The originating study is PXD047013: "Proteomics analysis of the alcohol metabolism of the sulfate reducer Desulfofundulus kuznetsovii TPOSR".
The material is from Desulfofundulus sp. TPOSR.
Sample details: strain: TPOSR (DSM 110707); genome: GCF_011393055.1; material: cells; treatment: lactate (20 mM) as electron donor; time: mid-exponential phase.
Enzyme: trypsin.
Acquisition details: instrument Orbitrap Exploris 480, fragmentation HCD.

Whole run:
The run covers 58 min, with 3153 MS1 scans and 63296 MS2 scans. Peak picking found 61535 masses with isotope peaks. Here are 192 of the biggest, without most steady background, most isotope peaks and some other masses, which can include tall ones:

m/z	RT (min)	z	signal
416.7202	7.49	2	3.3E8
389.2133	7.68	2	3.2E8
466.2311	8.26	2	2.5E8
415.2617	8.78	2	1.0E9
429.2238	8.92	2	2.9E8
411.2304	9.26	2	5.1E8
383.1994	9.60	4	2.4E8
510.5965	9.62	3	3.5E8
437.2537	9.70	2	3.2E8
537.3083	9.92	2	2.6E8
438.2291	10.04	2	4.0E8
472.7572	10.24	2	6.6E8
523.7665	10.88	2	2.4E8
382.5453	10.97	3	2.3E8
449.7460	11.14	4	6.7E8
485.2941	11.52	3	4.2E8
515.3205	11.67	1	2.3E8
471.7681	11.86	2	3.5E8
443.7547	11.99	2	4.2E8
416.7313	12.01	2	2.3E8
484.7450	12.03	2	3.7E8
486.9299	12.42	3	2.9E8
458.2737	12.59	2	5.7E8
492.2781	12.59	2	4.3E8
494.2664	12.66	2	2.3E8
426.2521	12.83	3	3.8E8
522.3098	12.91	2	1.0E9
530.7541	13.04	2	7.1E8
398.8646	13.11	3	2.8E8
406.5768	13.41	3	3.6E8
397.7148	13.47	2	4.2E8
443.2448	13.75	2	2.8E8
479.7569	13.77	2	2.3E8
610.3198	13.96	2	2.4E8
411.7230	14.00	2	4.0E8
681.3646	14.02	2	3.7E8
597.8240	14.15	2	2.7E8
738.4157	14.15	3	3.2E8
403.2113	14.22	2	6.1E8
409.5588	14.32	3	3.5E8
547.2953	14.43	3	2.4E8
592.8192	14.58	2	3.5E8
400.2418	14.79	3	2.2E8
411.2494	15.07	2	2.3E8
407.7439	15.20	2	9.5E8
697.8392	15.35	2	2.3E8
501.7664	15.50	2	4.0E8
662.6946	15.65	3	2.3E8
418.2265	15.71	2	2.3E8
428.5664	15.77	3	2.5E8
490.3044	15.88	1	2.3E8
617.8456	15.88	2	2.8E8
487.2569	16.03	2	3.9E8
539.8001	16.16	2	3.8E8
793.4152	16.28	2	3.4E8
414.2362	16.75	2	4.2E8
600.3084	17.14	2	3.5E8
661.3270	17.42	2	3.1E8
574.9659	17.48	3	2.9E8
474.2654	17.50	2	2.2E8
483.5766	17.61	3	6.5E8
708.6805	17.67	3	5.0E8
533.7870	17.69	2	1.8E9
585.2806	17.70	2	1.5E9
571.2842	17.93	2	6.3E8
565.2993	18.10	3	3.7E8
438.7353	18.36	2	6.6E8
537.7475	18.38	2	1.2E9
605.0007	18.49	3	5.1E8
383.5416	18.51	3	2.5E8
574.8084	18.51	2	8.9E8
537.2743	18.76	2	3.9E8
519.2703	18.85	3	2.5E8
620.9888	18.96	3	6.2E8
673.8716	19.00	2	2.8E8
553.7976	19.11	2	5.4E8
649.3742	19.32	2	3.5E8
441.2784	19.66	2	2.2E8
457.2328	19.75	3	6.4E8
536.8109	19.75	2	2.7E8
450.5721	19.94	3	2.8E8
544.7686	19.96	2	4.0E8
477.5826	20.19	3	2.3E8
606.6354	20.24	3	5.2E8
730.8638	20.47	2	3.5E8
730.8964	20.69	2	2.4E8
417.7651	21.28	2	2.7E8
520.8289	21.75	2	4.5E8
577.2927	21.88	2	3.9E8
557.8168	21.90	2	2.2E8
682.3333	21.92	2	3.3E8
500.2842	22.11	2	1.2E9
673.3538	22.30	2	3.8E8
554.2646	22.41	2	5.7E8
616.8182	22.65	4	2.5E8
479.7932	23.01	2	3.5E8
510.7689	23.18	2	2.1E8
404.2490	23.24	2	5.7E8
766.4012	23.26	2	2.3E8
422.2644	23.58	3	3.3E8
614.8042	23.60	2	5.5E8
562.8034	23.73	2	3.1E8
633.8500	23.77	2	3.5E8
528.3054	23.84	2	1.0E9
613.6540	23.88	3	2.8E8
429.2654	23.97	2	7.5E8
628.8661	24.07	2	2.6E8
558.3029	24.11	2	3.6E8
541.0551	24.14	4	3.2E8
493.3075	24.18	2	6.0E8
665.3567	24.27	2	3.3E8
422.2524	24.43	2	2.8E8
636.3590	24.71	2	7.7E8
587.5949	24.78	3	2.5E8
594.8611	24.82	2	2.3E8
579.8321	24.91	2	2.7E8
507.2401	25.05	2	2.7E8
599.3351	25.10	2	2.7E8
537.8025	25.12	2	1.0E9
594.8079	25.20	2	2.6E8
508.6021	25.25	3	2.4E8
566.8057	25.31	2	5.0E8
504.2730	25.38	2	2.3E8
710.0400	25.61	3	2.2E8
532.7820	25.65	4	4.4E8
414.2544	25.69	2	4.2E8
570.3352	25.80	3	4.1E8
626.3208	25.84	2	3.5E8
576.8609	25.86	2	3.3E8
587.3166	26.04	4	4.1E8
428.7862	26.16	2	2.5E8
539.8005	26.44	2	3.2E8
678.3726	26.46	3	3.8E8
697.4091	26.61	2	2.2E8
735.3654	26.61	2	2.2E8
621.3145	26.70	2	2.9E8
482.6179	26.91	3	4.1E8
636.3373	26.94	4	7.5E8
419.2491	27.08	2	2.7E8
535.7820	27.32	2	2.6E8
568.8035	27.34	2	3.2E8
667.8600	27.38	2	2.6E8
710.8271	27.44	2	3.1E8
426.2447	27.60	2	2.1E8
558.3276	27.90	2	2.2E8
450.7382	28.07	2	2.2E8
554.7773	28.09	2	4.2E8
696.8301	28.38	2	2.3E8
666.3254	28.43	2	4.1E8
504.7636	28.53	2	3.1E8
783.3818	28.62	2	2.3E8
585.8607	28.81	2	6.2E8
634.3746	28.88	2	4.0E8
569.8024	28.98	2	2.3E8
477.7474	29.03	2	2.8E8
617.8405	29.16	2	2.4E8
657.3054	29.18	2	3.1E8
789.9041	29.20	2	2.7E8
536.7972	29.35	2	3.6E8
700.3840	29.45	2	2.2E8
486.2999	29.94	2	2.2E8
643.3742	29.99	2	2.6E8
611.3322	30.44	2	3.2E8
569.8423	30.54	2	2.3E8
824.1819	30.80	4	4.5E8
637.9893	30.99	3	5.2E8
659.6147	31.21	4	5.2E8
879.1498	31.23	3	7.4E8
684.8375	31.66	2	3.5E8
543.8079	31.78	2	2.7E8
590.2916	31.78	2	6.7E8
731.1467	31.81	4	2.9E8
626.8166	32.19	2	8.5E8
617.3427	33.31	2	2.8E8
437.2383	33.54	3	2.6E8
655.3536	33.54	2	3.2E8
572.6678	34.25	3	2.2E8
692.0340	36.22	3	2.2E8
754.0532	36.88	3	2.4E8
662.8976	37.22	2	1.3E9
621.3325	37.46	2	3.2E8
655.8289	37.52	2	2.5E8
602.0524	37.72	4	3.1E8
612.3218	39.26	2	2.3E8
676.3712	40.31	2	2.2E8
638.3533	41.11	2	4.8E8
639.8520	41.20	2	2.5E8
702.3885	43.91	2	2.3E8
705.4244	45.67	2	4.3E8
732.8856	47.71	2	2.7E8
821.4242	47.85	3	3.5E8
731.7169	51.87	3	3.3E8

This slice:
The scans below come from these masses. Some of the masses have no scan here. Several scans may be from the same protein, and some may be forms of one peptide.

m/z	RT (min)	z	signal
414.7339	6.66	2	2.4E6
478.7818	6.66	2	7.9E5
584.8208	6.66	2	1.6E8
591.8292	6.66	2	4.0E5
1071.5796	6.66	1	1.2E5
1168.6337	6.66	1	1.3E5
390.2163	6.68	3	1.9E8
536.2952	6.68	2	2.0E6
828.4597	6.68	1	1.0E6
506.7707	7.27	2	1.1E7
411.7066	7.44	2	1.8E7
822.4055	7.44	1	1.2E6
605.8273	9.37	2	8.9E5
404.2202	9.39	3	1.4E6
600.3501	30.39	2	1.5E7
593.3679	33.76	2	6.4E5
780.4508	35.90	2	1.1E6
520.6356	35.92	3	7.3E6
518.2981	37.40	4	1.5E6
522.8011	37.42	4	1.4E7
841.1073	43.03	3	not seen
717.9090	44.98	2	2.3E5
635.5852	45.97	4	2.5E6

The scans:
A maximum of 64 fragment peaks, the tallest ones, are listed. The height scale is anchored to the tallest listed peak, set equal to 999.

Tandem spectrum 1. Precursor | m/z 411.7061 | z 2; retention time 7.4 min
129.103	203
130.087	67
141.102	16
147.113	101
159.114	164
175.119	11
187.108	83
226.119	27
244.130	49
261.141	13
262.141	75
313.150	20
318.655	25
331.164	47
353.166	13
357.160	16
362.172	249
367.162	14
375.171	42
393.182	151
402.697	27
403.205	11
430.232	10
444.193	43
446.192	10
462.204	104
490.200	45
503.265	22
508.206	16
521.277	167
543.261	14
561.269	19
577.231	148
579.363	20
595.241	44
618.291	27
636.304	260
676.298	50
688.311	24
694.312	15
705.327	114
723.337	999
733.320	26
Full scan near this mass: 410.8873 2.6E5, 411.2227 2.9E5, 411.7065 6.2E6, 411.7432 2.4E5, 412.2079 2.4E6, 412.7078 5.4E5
Peptide: VSDKMDK
ID confidence: secure
Close rivals: -
Protein: Small ribosomal subunit protein uS17 (rpsQ, A0A1M6G8N6, Desulfofundulus thermosubterraneus)
Identified fragments:
* 723.337 = y6
* 636.304 = y5
* 362.172 = y6++
* 129.103 = y1-H2O
* 521.277 = y4
* 159.114 = a2
* 393.182 = y3
* 705.327 = y6-H2O
* 462.204 = internal SDKM
* 147.113 = y1
* 187.108 = b2
* 262.141 = y2
* 130.087 = y1-NH3
* 676.298 = b6
* 244.130 = y2-H2O
* 331.164 = internal SDK
* 490.200 = internal DKMD
* 375.171 = y3-H2O
* 402.697 = precursor-H2O++
* 618.291 = y5-H2O
* 318.655 = y5++
* 503.265 = y4-H2O
* 313.150 = internal SDK-H2O
* 561.269 = b5
* 543.261 = b5-H2O
* 353.166 = y6-H2O++
* 261.141 = y4++
* 430.232 = b4

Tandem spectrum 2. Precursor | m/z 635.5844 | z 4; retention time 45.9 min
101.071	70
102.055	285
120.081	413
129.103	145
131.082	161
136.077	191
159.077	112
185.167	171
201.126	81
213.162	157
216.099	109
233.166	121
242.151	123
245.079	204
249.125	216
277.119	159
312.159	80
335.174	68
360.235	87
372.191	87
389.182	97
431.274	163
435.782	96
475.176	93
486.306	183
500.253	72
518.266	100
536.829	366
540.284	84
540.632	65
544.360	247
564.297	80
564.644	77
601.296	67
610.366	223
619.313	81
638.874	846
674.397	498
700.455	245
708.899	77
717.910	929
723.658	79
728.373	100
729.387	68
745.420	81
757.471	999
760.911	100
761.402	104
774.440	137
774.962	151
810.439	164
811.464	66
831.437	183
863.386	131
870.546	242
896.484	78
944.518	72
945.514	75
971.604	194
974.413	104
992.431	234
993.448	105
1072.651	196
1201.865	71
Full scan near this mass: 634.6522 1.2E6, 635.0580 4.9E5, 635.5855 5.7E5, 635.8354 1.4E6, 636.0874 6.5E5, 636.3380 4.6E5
Peptide: EFLQTEDELSAGFTTIGGVLAGRK
ID confidence: secure
Close rivals: -
Protein: a variant or close relative of 2-oxoglutarate ferredoxin oxidoreductase subunit alpha (SAMN02745219_02100, A0A1M6HUB1, Desulfofundulus thermosubterraneus)
Identified fragments:
* 757.471 = y8
* 717.910 = y15++
* 638.874 = y13++
* 674.397 = y14++
* 120.081 = immonium F
* 536.829 = y11++
* 102.055 = a1
* 544.360 = y5
* 700.455 = y7
* 870.546 = y9
* 992.431 = b8
* 610.366 = y12++
* 249.125 = a2
* 245.079 = internal ED
* 1072.651 = y11
* 971.604 = y10
* 486.306 = y10++
* 185.167 = internal VL-CO
* 431.274 = y4
* 131.082 = internal SA-CO
* 277.119 = b2
* 213.162 = internal VL
* 129.103 = y1-H2O
* 774.440 = y16++
* 863.386 = b7
* 242.151 = internal LQ
* 159.077 = internal SA
* 216.099 = internal SAG
* 974.413 = b8-H2O
* 518.266 = b4
* 435.782 = y9++
* 372.191 = b3-H2O
* 360.235 = y3
* 619.313 = b5
* 201.126 = internal LS
* 896.484 = y18++
* 708.899 = y15-H2O++
* 500.253 = b4-H2O
* 101.071 = immonium Q
* 601.296 = b5-H2O

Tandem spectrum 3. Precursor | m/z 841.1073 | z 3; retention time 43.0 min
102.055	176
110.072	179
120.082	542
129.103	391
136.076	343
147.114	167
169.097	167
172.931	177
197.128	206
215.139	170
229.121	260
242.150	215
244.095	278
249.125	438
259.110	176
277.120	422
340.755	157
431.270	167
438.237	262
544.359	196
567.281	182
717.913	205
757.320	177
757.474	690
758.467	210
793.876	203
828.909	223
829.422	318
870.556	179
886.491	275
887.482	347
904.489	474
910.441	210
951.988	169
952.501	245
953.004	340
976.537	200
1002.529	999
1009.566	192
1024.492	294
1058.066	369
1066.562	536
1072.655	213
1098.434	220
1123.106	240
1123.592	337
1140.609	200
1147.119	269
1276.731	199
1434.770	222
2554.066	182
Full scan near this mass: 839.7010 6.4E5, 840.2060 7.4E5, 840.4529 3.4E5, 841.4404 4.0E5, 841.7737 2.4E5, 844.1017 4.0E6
Against scan 2, this peptide measures about 18.01 Da lighter. Recurring here: scan 2's b2, y4, y5, y8, y9, y11 and y15++. Shifted by that mass, divided by the ion's charge: that scan's y18++ to 887.482.
Peptide: EFLQTED[-18.0106]ELSAGFTTIGGVLAGRK
ID confidence: uncertain
Close rivals: EFLQTEDE[-18.0106]LSAGFTTIGGVLAGRK (outside chance)
The site of the modification is ambiguous.
Protein: a variant or close relative of 2-oxoglutarate ferredoxin oxidoreductase subunit alpha (SAMN02745219_02100, A0A1M6HUB1, Desulfofundulus thermosubterraneus)
Identified fragments for the leading candidate:
* 1002.529 = y20++
* 757.474 = y8
* 120.082 = immonium F
* 1066.562 = y21++
* 249.125 = a2
* 277.120 = b2
* 129.103 = y1-H2O
* 887.482 = y18++
* 1123.106 = y22++
* 242.150 = internal LQ
* 1072.655 = y11
* 197.128 = internal TI-H2O
* 717.913 = y15++
* 1276.731 = y13
* 544.359 = y5
* 870.556 = y9
* 259.110 = b2-H2O
* 102.055 = a1
* 215.139 = internal TI
* 147.114 = y1
* 431.270 = y4

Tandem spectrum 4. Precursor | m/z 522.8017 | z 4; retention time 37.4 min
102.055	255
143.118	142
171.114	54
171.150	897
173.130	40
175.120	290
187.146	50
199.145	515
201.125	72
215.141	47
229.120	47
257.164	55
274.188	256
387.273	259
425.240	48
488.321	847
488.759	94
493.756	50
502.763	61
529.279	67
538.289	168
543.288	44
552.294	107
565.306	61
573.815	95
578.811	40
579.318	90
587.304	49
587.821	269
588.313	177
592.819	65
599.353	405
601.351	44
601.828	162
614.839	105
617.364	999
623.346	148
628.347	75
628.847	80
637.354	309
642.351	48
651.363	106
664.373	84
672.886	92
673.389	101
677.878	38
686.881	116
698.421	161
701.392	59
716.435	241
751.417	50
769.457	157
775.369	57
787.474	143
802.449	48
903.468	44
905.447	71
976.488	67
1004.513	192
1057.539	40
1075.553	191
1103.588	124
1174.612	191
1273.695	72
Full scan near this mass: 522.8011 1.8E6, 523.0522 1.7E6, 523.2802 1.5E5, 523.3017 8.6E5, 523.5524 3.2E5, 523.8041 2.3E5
Peptide: VVSDKMDKTVVVAVETLVR
ID confidence: secure
Close rivals: -
Protein: Small ribosomal subunit protein uS17 (rpsQ, A0A1M6G8N6, Desulfofundulus thermosubterraneus)
Identified fragments:
* 617.364 = y5
* 171.150 = a2
* 488.321 = y4
* 199.145 = b2
* 599.353 = y5-H2O
* 175.120 = y1
* 387.273 = y3
* 274.188 = y2
* 102.055 = immonium E
* 716.435 = y6
* 1004.513 = b9
* 601.828 = b11++
* 698.421 = y6-H2O
* 769.457 = y7-H2O
* 787.474 = y7
* 143.118 = internal VA-CO
* 1103.588 = b10
* 686.881 = b13++
* 552.294 = b10++
* 651.363 = b12++
* 201.125 = internal TV
* 592.819 = b11-H2O++
* 502.763 = b9++
* 775.369 = b7
* 257.164 = y2-NH3
* 171.114 = internal VA
* 187.146 = internal TL-CO
* 493.756 = b9-H2O++
* 215.141 = internal TL
* 229.120 = internal VE
* 903.468 = b8
* 543.288 = b10-H2O++
* 173.130 = internal TV-CO
* 677.878 = b13-H2O++

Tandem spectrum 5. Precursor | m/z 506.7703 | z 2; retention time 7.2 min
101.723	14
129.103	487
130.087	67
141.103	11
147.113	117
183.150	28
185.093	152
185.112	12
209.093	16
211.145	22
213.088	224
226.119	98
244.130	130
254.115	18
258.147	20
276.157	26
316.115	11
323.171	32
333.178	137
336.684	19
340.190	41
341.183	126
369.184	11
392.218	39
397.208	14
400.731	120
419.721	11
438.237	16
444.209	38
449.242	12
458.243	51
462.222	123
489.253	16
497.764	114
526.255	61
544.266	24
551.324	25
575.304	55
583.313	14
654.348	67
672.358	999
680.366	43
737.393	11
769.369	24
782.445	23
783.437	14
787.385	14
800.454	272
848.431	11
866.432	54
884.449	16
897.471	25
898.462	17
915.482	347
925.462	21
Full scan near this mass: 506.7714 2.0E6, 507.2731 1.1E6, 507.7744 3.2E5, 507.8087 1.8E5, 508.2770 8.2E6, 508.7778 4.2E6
Peptide: PDKPIEGEK
ID confidence: secure
Close rivals: -
Protein: 2-oxoglutarate ferredoxin oxidoreductase subunit alpha (SAMN02745219_02100, A0A1M6HUB1, Desulfofundulus thermosubterraneus)
Identified fragments:
* 672.358 = y6
* 129.103 = y1-H2O
* 915.482 = y8
* 800.454 = y7
* 213.088 = b2
* 185.093 = a2
* 333.178 = y3
* 244.130 = internal DK
* 341.183 = b3
* 462.222 = y4
* 400.731 = y7++
* 147.113 = y1
* 497.764 = precursor-H2O++
* 130.087 = y1-NH3
* 654.348 = y6-H2O
* 526.255 = internal PIEGE
* 575.304 = y5
* 866.432 = b8
* 458.243 = y8++
* 680.366 = b6
* 340.190 = internal PIE
* 392.218 = y7-NH3++
* 444.209 = y4-H2O
* 323.171 = b3-H2O
* 183.150 = internal PI-CO
* 276.157 = y2
* 897.471 = y8-H2O
* 551.324 = b5
* 782.445 = y7-H2O
* 211.145 = internal PI
* 258.147 = y2-H2O
* 336.684 = y6++
* 898.462 = y8-NH3
* 438.237 = b4
* 397.208 = internal PIEG
* 449.242 = y8-H2O++
* 737.393 = b7
* 316.115 = internal EGE

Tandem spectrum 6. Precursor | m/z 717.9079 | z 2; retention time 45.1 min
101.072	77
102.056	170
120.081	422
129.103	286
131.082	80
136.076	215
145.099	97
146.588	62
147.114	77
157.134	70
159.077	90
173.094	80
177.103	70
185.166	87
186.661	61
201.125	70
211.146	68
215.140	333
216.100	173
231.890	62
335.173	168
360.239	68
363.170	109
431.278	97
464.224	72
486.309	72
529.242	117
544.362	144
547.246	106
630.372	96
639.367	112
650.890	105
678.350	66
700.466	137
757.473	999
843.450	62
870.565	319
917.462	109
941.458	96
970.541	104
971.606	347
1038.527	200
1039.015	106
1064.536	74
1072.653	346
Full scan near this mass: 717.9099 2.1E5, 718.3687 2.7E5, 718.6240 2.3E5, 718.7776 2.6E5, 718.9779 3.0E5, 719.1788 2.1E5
Relative to scan 2, the neutral mass is about 1104.51 Da lighter. Recurring here: that scan's y3, y4, y5, y8, y9, y10, y10++ and y11.
Peptide: SAGFTTIGGVLAGRK
ID confidence: secure
Close rivals: -
Protein: a variant or close relative of 2-oxoglutarate ferredoxin oxidoreductase subunit alpha (SAMN02745219_02100, A0A1M6HUB1, Desulfofundulus thermosubterraneus)
Identified fragments:
* 757.473 = y8
* 120.081 = immonium F
* 971.606 = y10
* 1072.653 = y11
* 215.140 = internal TI
* 870.565 = y9
* 129.103 = y1-H2O
* 216.100 = b3
* 335.173 = a4
* 544.362 = y5
* 363.170 = b4
* 431.278 = y4
* 630.372 = y13-NH3++
* 159.077 = b2
* 131.082 = a2
* 147.114 = y1
* 486.309 = y10++
* 464.224 = b5
* 360.239 = y3
* 678.350 = b7

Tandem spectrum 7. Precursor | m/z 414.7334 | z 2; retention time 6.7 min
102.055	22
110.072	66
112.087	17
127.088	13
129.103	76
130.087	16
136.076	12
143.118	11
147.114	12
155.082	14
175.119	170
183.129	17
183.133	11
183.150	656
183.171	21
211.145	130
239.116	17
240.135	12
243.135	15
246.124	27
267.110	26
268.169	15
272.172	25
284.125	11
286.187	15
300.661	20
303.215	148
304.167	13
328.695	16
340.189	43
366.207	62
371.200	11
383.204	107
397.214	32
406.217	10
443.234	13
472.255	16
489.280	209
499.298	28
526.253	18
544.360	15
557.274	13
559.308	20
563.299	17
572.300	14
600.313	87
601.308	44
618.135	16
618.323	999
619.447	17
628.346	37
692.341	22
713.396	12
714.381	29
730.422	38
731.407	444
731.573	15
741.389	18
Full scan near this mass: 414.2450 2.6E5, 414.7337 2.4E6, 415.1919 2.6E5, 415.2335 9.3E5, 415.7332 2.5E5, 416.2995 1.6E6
Peptide: PIEGEKR
ID confidence: secure
Close rivals: -
Protein: 2-oxoglutarate ferredoxin oxidoreductase subunit alpha (SAMN02745219_02100, A0A1M6HUB1, Desulfofundulus thermosubterraneus)
Identified fragments:
* 618.323 = y5
* 183.150 = a2
* 731.407 = y6
* 489.280 = y4
* 175.119 = y1
* 303.215 = y2
* 211.145 = b2
* 600.313 = y5-H2O
* 366.207 = y6++
* 340.189 = b3
* 397.214 = b4
* 714.381 = y6-NH3
* 102.055 = immonium E
* 300.661 = y5-H2O++
* 526.253 = b5
* 112.087 = immonium R-NH3
* 472.255 = y4-NH3
* 243.135 = internal IE
* 286.187 = y2-NH3
* 713.396 = y6-H2O
* 406.217 = precursor-NH3++

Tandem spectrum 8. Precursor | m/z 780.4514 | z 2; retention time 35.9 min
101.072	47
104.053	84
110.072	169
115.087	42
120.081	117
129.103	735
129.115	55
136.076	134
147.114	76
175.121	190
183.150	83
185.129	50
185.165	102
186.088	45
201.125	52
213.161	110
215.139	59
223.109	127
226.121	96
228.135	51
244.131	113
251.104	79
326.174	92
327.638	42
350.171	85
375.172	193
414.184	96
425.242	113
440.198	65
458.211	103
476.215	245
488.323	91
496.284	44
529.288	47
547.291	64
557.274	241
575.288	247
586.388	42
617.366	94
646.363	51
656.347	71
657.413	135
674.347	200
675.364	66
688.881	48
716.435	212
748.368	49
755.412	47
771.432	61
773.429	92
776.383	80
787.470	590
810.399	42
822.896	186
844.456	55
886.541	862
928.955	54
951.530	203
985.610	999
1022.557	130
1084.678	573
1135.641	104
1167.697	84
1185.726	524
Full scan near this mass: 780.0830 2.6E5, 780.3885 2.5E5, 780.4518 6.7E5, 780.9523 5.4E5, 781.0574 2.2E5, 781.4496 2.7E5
Relative to scan 4, this peptide measures about 528.29 Da lighter. Recurring here: scan 4's y1, y4, y5, y6 and y7. Moved by the same mass: scan 4's b8 to 375.172 (b3 here), b9 to 476.215 (b4 here), b10 to 575.288 (b5 here).
Peptide: MDKTVVVAVETLVR
ID confidence: secure
Close rivals: -
Protein: Small ribosomal subunit protein uS17 (rpsQ, A0A1M6G8N6, Desulfofundulus thermosubterraneus)
Identified fragments:
* 985.610 = y9
* 886.541 = y8
* 787.470 = y7
* 1084.678 = y10
* 1185.726 = y11
* 575.288 = b5
* 476.215 = b4
* 557.274 = b5-H2O
* 716.435 = y6
* 375.172 = b3
* 175.121 = y1
* 657.413 = y12++
* 244.131 = internal DK
* 213.161 = internal LV
* 458.211 = b4-H2O
* 185.165 = internal LV-CO
* 617.366 = y5
* 773.429 = b7
* 488.323 = y4
* 104.053 = immonium M
* 656.347 = b6-H2O
* 547.291 = a5
* 215.139 = internal TL
* 844.456 = b8
* 129.115 = immonium R
* 201.125 = internal TV
* 755.412 = b7-H2O

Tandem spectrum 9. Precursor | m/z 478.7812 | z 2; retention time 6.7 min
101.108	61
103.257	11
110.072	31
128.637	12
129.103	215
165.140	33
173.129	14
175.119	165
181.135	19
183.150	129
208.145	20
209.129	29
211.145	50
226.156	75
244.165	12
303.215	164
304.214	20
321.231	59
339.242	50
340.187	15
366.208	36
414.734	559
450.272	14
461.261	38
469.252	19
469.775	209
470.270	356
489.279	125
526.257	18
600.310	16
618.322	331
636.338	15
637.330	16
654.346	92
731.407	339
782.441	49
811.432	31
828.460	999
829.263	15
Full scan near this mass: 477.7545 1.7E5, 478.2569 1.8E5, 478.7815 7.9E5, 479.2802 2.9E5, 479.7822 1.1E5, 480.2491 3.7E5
Compared with scan 7, the neutral mass is about 128.10 Da heavier. Shared peaks include scan 7's y1, y2, y4, y5, y6 and y6++. Shifted by that mass: scan 7's b2 to 339.242 (b3 here), b5 to 654.346 (b6 here).
Peptide: KPIEGEKR
ID confidence: secure
Close rivals: -
Protein: 2-oxoglutarate ferredoxin oxidoreductase subunit alpha (SAMN02745219_02100, A0A1M6HUB1, Desulfofundulus thermosubterraneus)
Identified fragments:
* 828.460 = y7
* 414.734 = y7++
* 470.270 = precursor-NH3++
* 731.407 = y6
* 618.322 = y5
* 469.775 = precursor-H2O++
* 175.119 = y1
* 303.215 = y2
* 183.150 = internal PI-CO
* 489.279 = y4
* 654.346 = b6
* 226.156 = b2
* 101.108 = a1
* 321.231 = b3-H2O
* 211.145 = internal PI
* 339.242 = b3
* 782.441 = b7
* 366.208 = y6++
* 811.432 = y7-NH3
* 209.129 = b2-NH3
* 208.145 = b2-H2O
* 600.310 = y5-H2O
* 340.187 = internal PIE
* 636.338 = b6-H2O
* 450.272 = b4-H2O

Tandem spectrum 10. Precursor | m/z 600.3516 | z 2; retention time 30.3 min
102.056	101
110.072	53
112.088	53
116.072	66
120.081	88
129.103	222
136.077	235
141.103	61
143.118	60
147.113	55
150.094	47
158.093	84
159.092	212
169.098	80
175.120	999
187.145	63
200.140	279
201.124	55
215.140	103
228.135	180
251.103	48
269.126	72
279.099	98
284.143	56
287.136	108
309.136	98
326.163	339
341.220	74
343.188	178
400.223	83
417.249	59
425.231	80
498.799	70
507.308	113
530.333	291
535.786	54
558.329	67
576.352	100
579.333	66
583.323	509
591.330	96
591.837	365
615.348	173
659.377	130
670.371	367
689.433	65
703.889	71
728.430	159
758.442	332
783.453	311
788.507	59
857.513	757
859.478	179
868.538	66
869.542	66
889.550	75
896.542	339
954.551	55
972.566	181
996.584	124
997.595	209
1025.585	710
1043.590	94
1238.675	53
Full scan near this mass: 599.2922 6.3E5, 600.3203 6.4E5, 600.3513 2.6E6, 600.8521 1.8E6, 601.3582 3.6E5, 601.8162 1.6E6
Peptide: WRVVEILER
ID confidence: secure
Close rivals: -
Protein: Small ribosomal subunit protein uS17 (rpsQ, A0A1M6G8N6, Desulfofundulus thermosubterraneus)
Identified fragments:
* 175.120 = y1
* 857.513 = y7
* 1025.585 = b8
* 670.371 = b5
* 591.837 = precursor-NH3++
* 896.542 = b7
* 326.163 = b2-NH3
* 758.442 = y6
* 783.453 = b6
* 530.333 = y4
* 159.092 = immonium W
* 343.188 = b2
* 659.377 = y5
* 996.584 = y8-NH3
* 507.308 = y8++
* 287.136 = y2-NH3
* 102.056 = immonium E
* 158.093 = y1-NH3
* 400.223 = y3-NH3
* 425.231 = b3-NH3
* 498.799 = y8-NH3++
* 417.249 = y3
* 112.088 = immonium R-NH3
Likely co-fragmented peptide: NILMIGPTGVGK, charge 2, m/z 600.35; its peaks: y1 147.113, b2 228.135, b3 341.220, y6 558.329, y7 615.348, y8 728.430, y9 859.478, y10 972.566

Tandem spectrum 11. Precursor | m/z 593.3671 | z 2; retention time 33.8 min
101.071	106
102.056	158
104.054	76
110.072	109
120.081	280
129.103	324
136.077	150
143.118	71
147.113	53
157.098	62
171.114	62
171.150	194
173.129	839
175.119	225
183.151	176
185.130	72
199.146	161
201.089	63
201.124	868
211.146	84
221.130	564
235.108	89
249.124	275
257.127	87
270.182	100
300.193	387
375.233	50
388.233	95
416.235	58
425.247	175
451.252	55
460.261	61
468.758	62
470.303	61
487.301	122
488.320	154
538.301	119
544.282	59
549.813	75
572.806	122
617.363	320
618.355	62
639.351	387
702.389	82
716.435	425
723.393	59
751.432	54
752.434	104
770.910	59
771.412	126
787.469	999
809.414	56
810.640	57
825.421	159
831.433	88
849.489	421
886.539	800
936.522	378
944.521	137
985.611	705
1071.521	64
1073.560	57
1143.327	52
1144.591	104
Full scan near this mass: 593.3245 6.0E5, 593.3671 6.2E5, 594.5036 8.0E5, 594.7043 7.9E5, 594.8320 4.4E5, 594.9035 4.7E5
Compared with scan 8, this peptide measures about 374.17 Da lighter. The peaks in common include scan 8's y1, y4, y5, y6, y7, y8 and y9. Moved by the same mass: that scan's b5 to 201.124 (b2 here).
Peptide: TVVVAVETLVR
ID confidence: secure
Close rivals: -
Protein: Small ribosomal subunit protein uS17 (rpsQ, A0A1M6G8N6, Desulfofundulus thermosubterraneus)
Identified fragments:
* 787.469 = y7
* 201.124 = b2
* 173.129 = a2
* 886.539 = y8
* 985.611 = y9
* 716.435 = y6
* 300.193 = b3
* 617.363 = y5
* 175.119 = y1
* 171.150 = internal VV-CO
* 199.146 = internal VV
* 102.056 = immonium E
* 488.320 = y4
* 270.182 = internal VVA
* 143.118 = internal VA-CO
* 171.114 = internal VA
* 470.303 = b5

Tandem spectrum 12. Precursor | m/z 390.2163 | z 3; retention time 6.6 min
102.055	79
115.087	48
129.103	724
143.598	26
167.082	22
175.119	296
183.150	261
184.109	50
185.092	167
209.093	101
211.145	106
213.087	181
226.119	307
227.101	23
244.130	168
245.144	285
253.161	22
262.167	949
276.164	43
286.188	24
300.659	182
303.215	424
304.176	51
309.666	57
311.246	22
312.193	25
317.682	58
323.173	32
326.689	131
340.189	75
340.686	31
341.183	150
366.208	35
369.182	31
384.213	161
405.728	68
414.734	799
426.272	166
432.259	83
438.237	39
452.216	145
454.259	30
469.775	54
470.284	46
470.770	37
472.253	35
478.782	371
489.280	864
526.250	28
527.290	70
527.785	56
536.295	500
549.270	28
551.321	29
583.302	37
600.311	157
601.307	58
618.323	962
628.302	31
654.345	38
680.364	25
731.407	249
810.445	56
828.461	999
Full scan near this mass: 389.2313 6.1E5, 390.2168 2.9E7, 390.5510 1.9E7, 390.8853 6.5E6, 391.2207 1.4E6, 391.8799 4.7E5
Compared with scan 5, the neutral mass is about 156.10 Da heavier. The peaks in common include that scan's b2, b3, b4, b5 and b6. Shifted by that mass: scan 5's y1 to 303.215 (y2 here), y2 to 432.259 (y3 here), y3 to 489.280 (y4 here), y4 to 618.323 (y5 here), y5 to 731.407 (y6 here).
Peptide: PDKPIEGEKR
ID confidence: secure
Close rivals: -
Protein: 2-oxoglutarate ferredoxin oxidoreductase subunit alpha (SAMN02745219_02100, A0A1M6HUB1, Desulfofundulus thermosubterraneus)
Identified fragments:
* 828.461 = y7
* 618.323 = y5
* 489.280 = y4
* 414.734 = y7++
* 536.295 = y9++
* 303.215 = y2
* 478.782 = y8++
* 175.119 = y1
* 245.144 = y4++
* 183.150 = internal PI-CO
* 731.407 = y6
* 300.659 = y5-H2O++
* 213.087 = b2
* 244.130 = internal DK
* 185.092 = a2
* 384.213 = precursor-H2O+++
* 600.311 = y5-H2O
* 341.183 = b3
* 211.145 = internal PI
* 432.259 = y3
* 102.055 = immonium E
* 340.189 = internal PIE
* 527.290 = y9-H2O++
* 405.728 = y7-H2O++
* 309.666 = y5++
* 810.445 = y7-H2O
* 527.785 = y9-NH3++
* 469.775 = y8-H2O++
* 276.164 = b5++
* 438.237 = b4
* 654.345 = internal PIEGEK
* 366.208 = y6++
* 472.253 = y4-NH3
* 323.173 = b3-H2O
* 340.686 = b6++
* 551.321 = b5
* 526.250 = internal PIEGE
* 143.598 = y2-NH3++
* 680.364 = b6
* 286.188 = y2-NH3

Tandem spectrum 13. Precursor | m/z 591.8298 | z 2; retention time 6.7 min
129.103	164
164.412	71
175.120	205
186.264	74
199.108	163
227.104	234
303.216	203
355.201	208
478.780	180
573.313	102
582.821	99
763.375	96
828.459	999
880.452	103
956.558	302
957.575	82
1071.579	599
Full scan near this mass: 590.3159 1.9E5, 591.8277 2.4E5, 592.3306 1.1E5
Peptide: no confident match

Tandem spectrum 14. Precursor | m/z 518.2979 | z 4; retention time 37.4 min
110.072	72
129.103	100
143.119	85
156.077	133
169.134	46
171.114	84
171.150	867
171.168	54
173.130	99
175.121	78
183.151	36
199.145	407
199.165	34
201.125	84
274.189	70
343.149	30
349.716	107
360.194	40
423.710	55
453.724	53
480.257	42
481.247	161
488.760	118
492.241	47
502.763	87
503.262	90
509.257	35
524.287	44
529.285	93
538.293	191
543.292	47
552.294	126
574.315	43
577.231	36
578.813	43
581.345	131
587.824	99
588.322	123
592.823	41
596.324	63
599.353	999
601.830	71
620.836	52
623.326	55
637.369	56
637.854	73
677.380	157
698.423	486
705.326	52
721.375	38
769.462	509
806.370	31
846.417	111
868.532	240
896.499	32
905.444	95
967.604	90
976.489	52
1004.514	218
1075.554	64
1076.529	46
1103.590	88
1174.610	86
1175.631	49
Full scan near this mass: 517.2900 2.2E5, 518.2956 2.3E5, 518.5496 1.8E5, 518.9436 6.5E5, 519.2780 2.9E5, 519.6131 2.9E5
Relative to scan 4, this peptide measures about 18.02 Da lighter. The peaks in common include that scan's b2, b9, b9++, b10, b10++, b11++, y1 and y2. Moved by the same mass: that scan's y5 to 599.353, y6 to 698.423, y7 to 769.462.
Peptide: VVSDKMDKTVVVAVET[-18.0106]LVR
ID confidence: uncertain
Close rivals: VVSDKMDKTVVVAVE[-18.0106]TLVR (outside chance)
The site of the modification is ambiguous.
Protein: Small ribosomal subunit protein uS17 (rpsQ, A0A1M6G8N6, Desulfofundulus thermosubterraneus)
Identified fragments for the leading candidate:
* 599.353 = y5
* 171.150 = a2
* 769.462 = y7
* 698.423 = y6
* 199.145 = b2
* 868.532 = y8
* 1004.514 = b9
* 581.345 = y5-H2O
* 552.294 = b10++
* 349.716 = y6++
* 173.130 = internal TV-CO
* 967.604 = y9
* 503.262 = b9++ M+1
* 1103.590 = b10
* 502.763 = b9++
* 143.119 = internal VA-CO
* 171.114 = internal VA
* 201.125 = internal TV
* 175.121 = y1
* 601.830 = b11++
* 274.189 = y2
* 543.292 = b10-H2O++
* 592.823 = b11-H2O++

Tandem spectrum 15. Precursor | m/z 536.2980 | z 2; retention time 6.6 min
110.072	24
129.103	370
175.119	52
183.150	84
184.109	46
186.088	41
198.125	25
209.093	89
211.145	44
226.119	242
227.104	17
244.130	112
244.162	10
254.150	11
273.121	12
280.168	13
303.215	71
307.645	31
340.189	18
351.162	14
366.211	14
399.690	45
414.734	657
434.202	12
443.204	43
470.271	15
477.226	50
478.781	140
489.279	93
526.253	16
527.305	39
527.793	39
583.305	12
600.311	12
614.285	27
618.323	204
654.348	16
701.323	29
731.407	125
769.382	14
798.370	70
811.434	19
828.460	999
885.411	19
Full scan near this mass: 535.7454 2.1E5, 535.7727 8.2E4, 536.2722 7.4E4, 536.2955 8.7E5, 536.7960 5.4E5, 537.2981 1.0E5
Compared with scan 12, the neutral mass is about 97.05 Da lighter. The two peak together, so the shorter may have broken off the longer in the ion source. The peaks in common include scan 12's y2, y4, y5, y6, y6++, y7, y7++ and y8++. Moved by the same mass: that scan's b3 to 244.130 (b2 here), b6 to 583.305 (b5 here).
Peptide: DKPIEGEKR
ID confidence: secure
Close rivals: -
Protein: 2-oxoglutarate ferredoxin oxidoreductase subunit alpha (SAMN02745219_02100, A0A1M6HUB1, Desulfofundulus thermosubterraneus)
Identified fragments:
* 828.460 = y7
* 414.734 = y7++
* 226.119 = b2-H2O
* 618.323 = y5
* 478.781 = y8++
* 731.407 = y6
* 244.130 = b2
* 489.279 = y4
* 183.150 = internal PI-CO
* 303.215 = y2
* 175.119 = y1
* 211.145 = internal PI
* 811.434 = y7-NH3
* 340.189 = internal PIE
* 227.104 = b2-NH3
* 654.348 = internal PIEGEK
* 526.253 = internal PIEGE
* 470.271 = y8-NH3++
* 769.382 = b7
* 366.211 = y6++
* 583.305 = b5
* 600.311 = y5-H2O

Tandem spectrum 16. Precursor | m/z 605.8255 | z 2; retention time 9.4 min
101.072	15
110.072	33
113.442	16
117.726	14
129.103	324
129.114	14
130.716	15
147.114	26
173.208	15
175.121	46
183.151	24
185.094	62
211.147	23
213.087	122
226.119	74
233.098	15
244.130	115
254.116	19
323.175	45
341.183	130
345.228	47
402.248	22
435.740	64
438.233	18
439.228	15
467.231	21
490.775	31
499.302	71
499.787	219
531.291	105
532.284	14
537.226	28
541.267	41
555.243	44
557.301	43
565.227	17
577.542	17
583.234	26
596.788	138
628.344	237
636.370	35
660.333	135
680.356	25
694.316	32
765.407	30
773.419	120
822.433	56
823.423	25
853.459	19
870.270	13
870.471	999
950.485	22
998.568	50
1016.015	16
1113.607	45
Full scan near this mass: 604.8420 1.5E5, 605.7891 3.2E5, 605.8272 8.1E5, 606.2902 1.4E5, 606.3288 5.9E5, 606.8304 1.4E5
Compared with scan 12, this peptide measures about 42.01 Da heavier. Recurring here: scan 12's b2, b3, b4 and y1. Moved by the same mass: that scan's y2 to 345.228, y4 to 531.291, y5 to 660.333, y6 to 773.419, y7 to 870.471.
Peptide: PDKPIEGEK[+42.0106]R
ID confidence: secure
Close rivals: -
Protein: 2-oxoglutarate ferredoxin oxidoreductase subunit alpha (SAMN02745219_02100, A0A1M6HUB1, Desulfofundulus thermosubterraneus)
Identified fragments:
* 870.471 = y7
* 499.787 = y8++
* 660.333 = y5
* 341.183 = b3
* 213.087 = b2
* 773.419 = y6
* 244.130 = internal DK
* 531.291 = y4
* 435.740 = y7++
* 185.094 = a2
* 998.568 = y8
* 345.228 = y2
* 175.121 = y1
* 323.175 = b3-H2O
* 557.301 = y9++
* 183.151 = internal PI-CO
* 211.147 = internal PI
* 438.233 = b4
* 129.114 = immonium R

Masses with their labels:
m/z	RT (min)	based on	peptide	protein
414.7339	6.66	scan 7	PIEGEKR	2-oxoglutarate ferredoxin oxidoreductase subunit alpha (A0A1M6HUB1)
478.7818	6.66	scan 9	KPIEGEKR	2-oxoglutarate ferredoxin oxidoreductase subunit alpha (A0A1M6HUB1)
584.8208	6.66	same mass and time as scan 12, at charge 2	PDKPIEGEKR	2-oxoglutarate ferredoxin oxidoreductase subunit alpha (A0A1M6HUB1)
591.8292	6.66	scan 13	unknown	-
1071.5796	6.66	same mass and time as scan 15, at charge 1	DKPIEGEKR	2-oxoglutarate ferredoxin oxidoreductase subunit alpha (A0A1M6HUB1)
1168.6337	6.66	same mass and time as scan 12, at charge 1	PDKPIEGEKR	2-oxoglutarate ferredoxin oxidoreductase subunit alpha (A0A1M6HUB1)
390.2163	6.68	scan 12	PDKPIEGEKR	2-oxoglutarate ferredoxin oxidoreductase subunit alpha (A0A1M6HUB1)
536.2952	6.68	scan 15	DKPIEGEKR	2-oxoglutarate ferredoxin oxidoreductase subunit alpha (A0A1M6HUB1)
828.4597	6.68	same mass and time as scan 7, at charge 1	PIEGEKR	2-oxoglutarate ferredoxin oxidoreductase subunit alpha (A0A1M6HUB1)
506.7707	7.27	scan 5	PDKPIEGEK	2-oxoglutarate ferredoxin oxidoreductase subunit alpha (A0A1M6HUB1)
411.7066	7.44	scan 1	VSDKMDK	rpsQ
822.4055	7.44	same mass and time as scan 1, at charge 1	VSDKMDK	rpsQ
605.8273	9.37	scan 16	PDKPIEGEK[+42.0106]R	2-oxoglutarate ferredoxin oxidoreductase subunit alpha (A0A1M6HUB1)
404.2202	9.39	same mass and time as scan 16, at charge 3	PDKPIEGEK[+42.0106]R	2-oxoglutarate ferredoxin oxidoreductase subunit alpha (A0A1M6HUB1)
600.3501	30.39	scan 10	WRVVEILER	rpsQ
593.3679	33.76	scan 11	TVVVAVETLVR	rpsQ
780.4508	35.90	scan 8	MDKTVVVAVETLVR	rpsQ
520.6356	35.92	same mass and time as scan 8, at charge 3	MDKTVVVAVETLVR	rpsQ
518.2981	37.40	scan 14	VVSDKMDKTVVVAVET[-18.0106]LVR (site uncertain)	rpsQ
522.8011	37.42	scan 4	VVSDKMDKTVVVAVETLVR	rpsQ
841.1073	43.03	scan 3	EFLQTED[-18.0106]ELSAGFTTIGGVLAGRK (site uncertain)	a variant or close relative of 2-oxoglutarate ferredoxin oxidoreductase subunit alpha (A0A1M6HUB1)
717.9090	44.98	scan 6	SAGFTTIGGVLAGRK	a variant or close relative of 2-oxoglutarate ferredoxin oxidoreductase subunit alpha (A0A1M6HUB1)
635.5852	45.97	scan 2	EFLQTEDELSAGFTTIGGVLAGRK	a variant or close relative of 2-oxoglutarate ferredoxin oxidoreductase subunit alpha (A0A1M6HUB1)

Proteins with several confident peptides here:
- Scans 1, 4, 8, 10, 11 and 14: 5 peptides of Small ribosomal subunit protein uS17 (rpsQ, A0A1M6G8N6, Desulfofundulus thermosubterraneus). These scans cover residues 14-32 and 75-83 of its 87 residues.
- Scans 2, 3, 5, 6, 7, 9, 12, 15 and 16: 7 peptides of 2-oxoglutarate ferredoxin oxidoreductase subunit alpha (SAMN02745219_02100, A0A1M6HUB1, Desulfofundulus thermosubterraneus) or of its close relatives.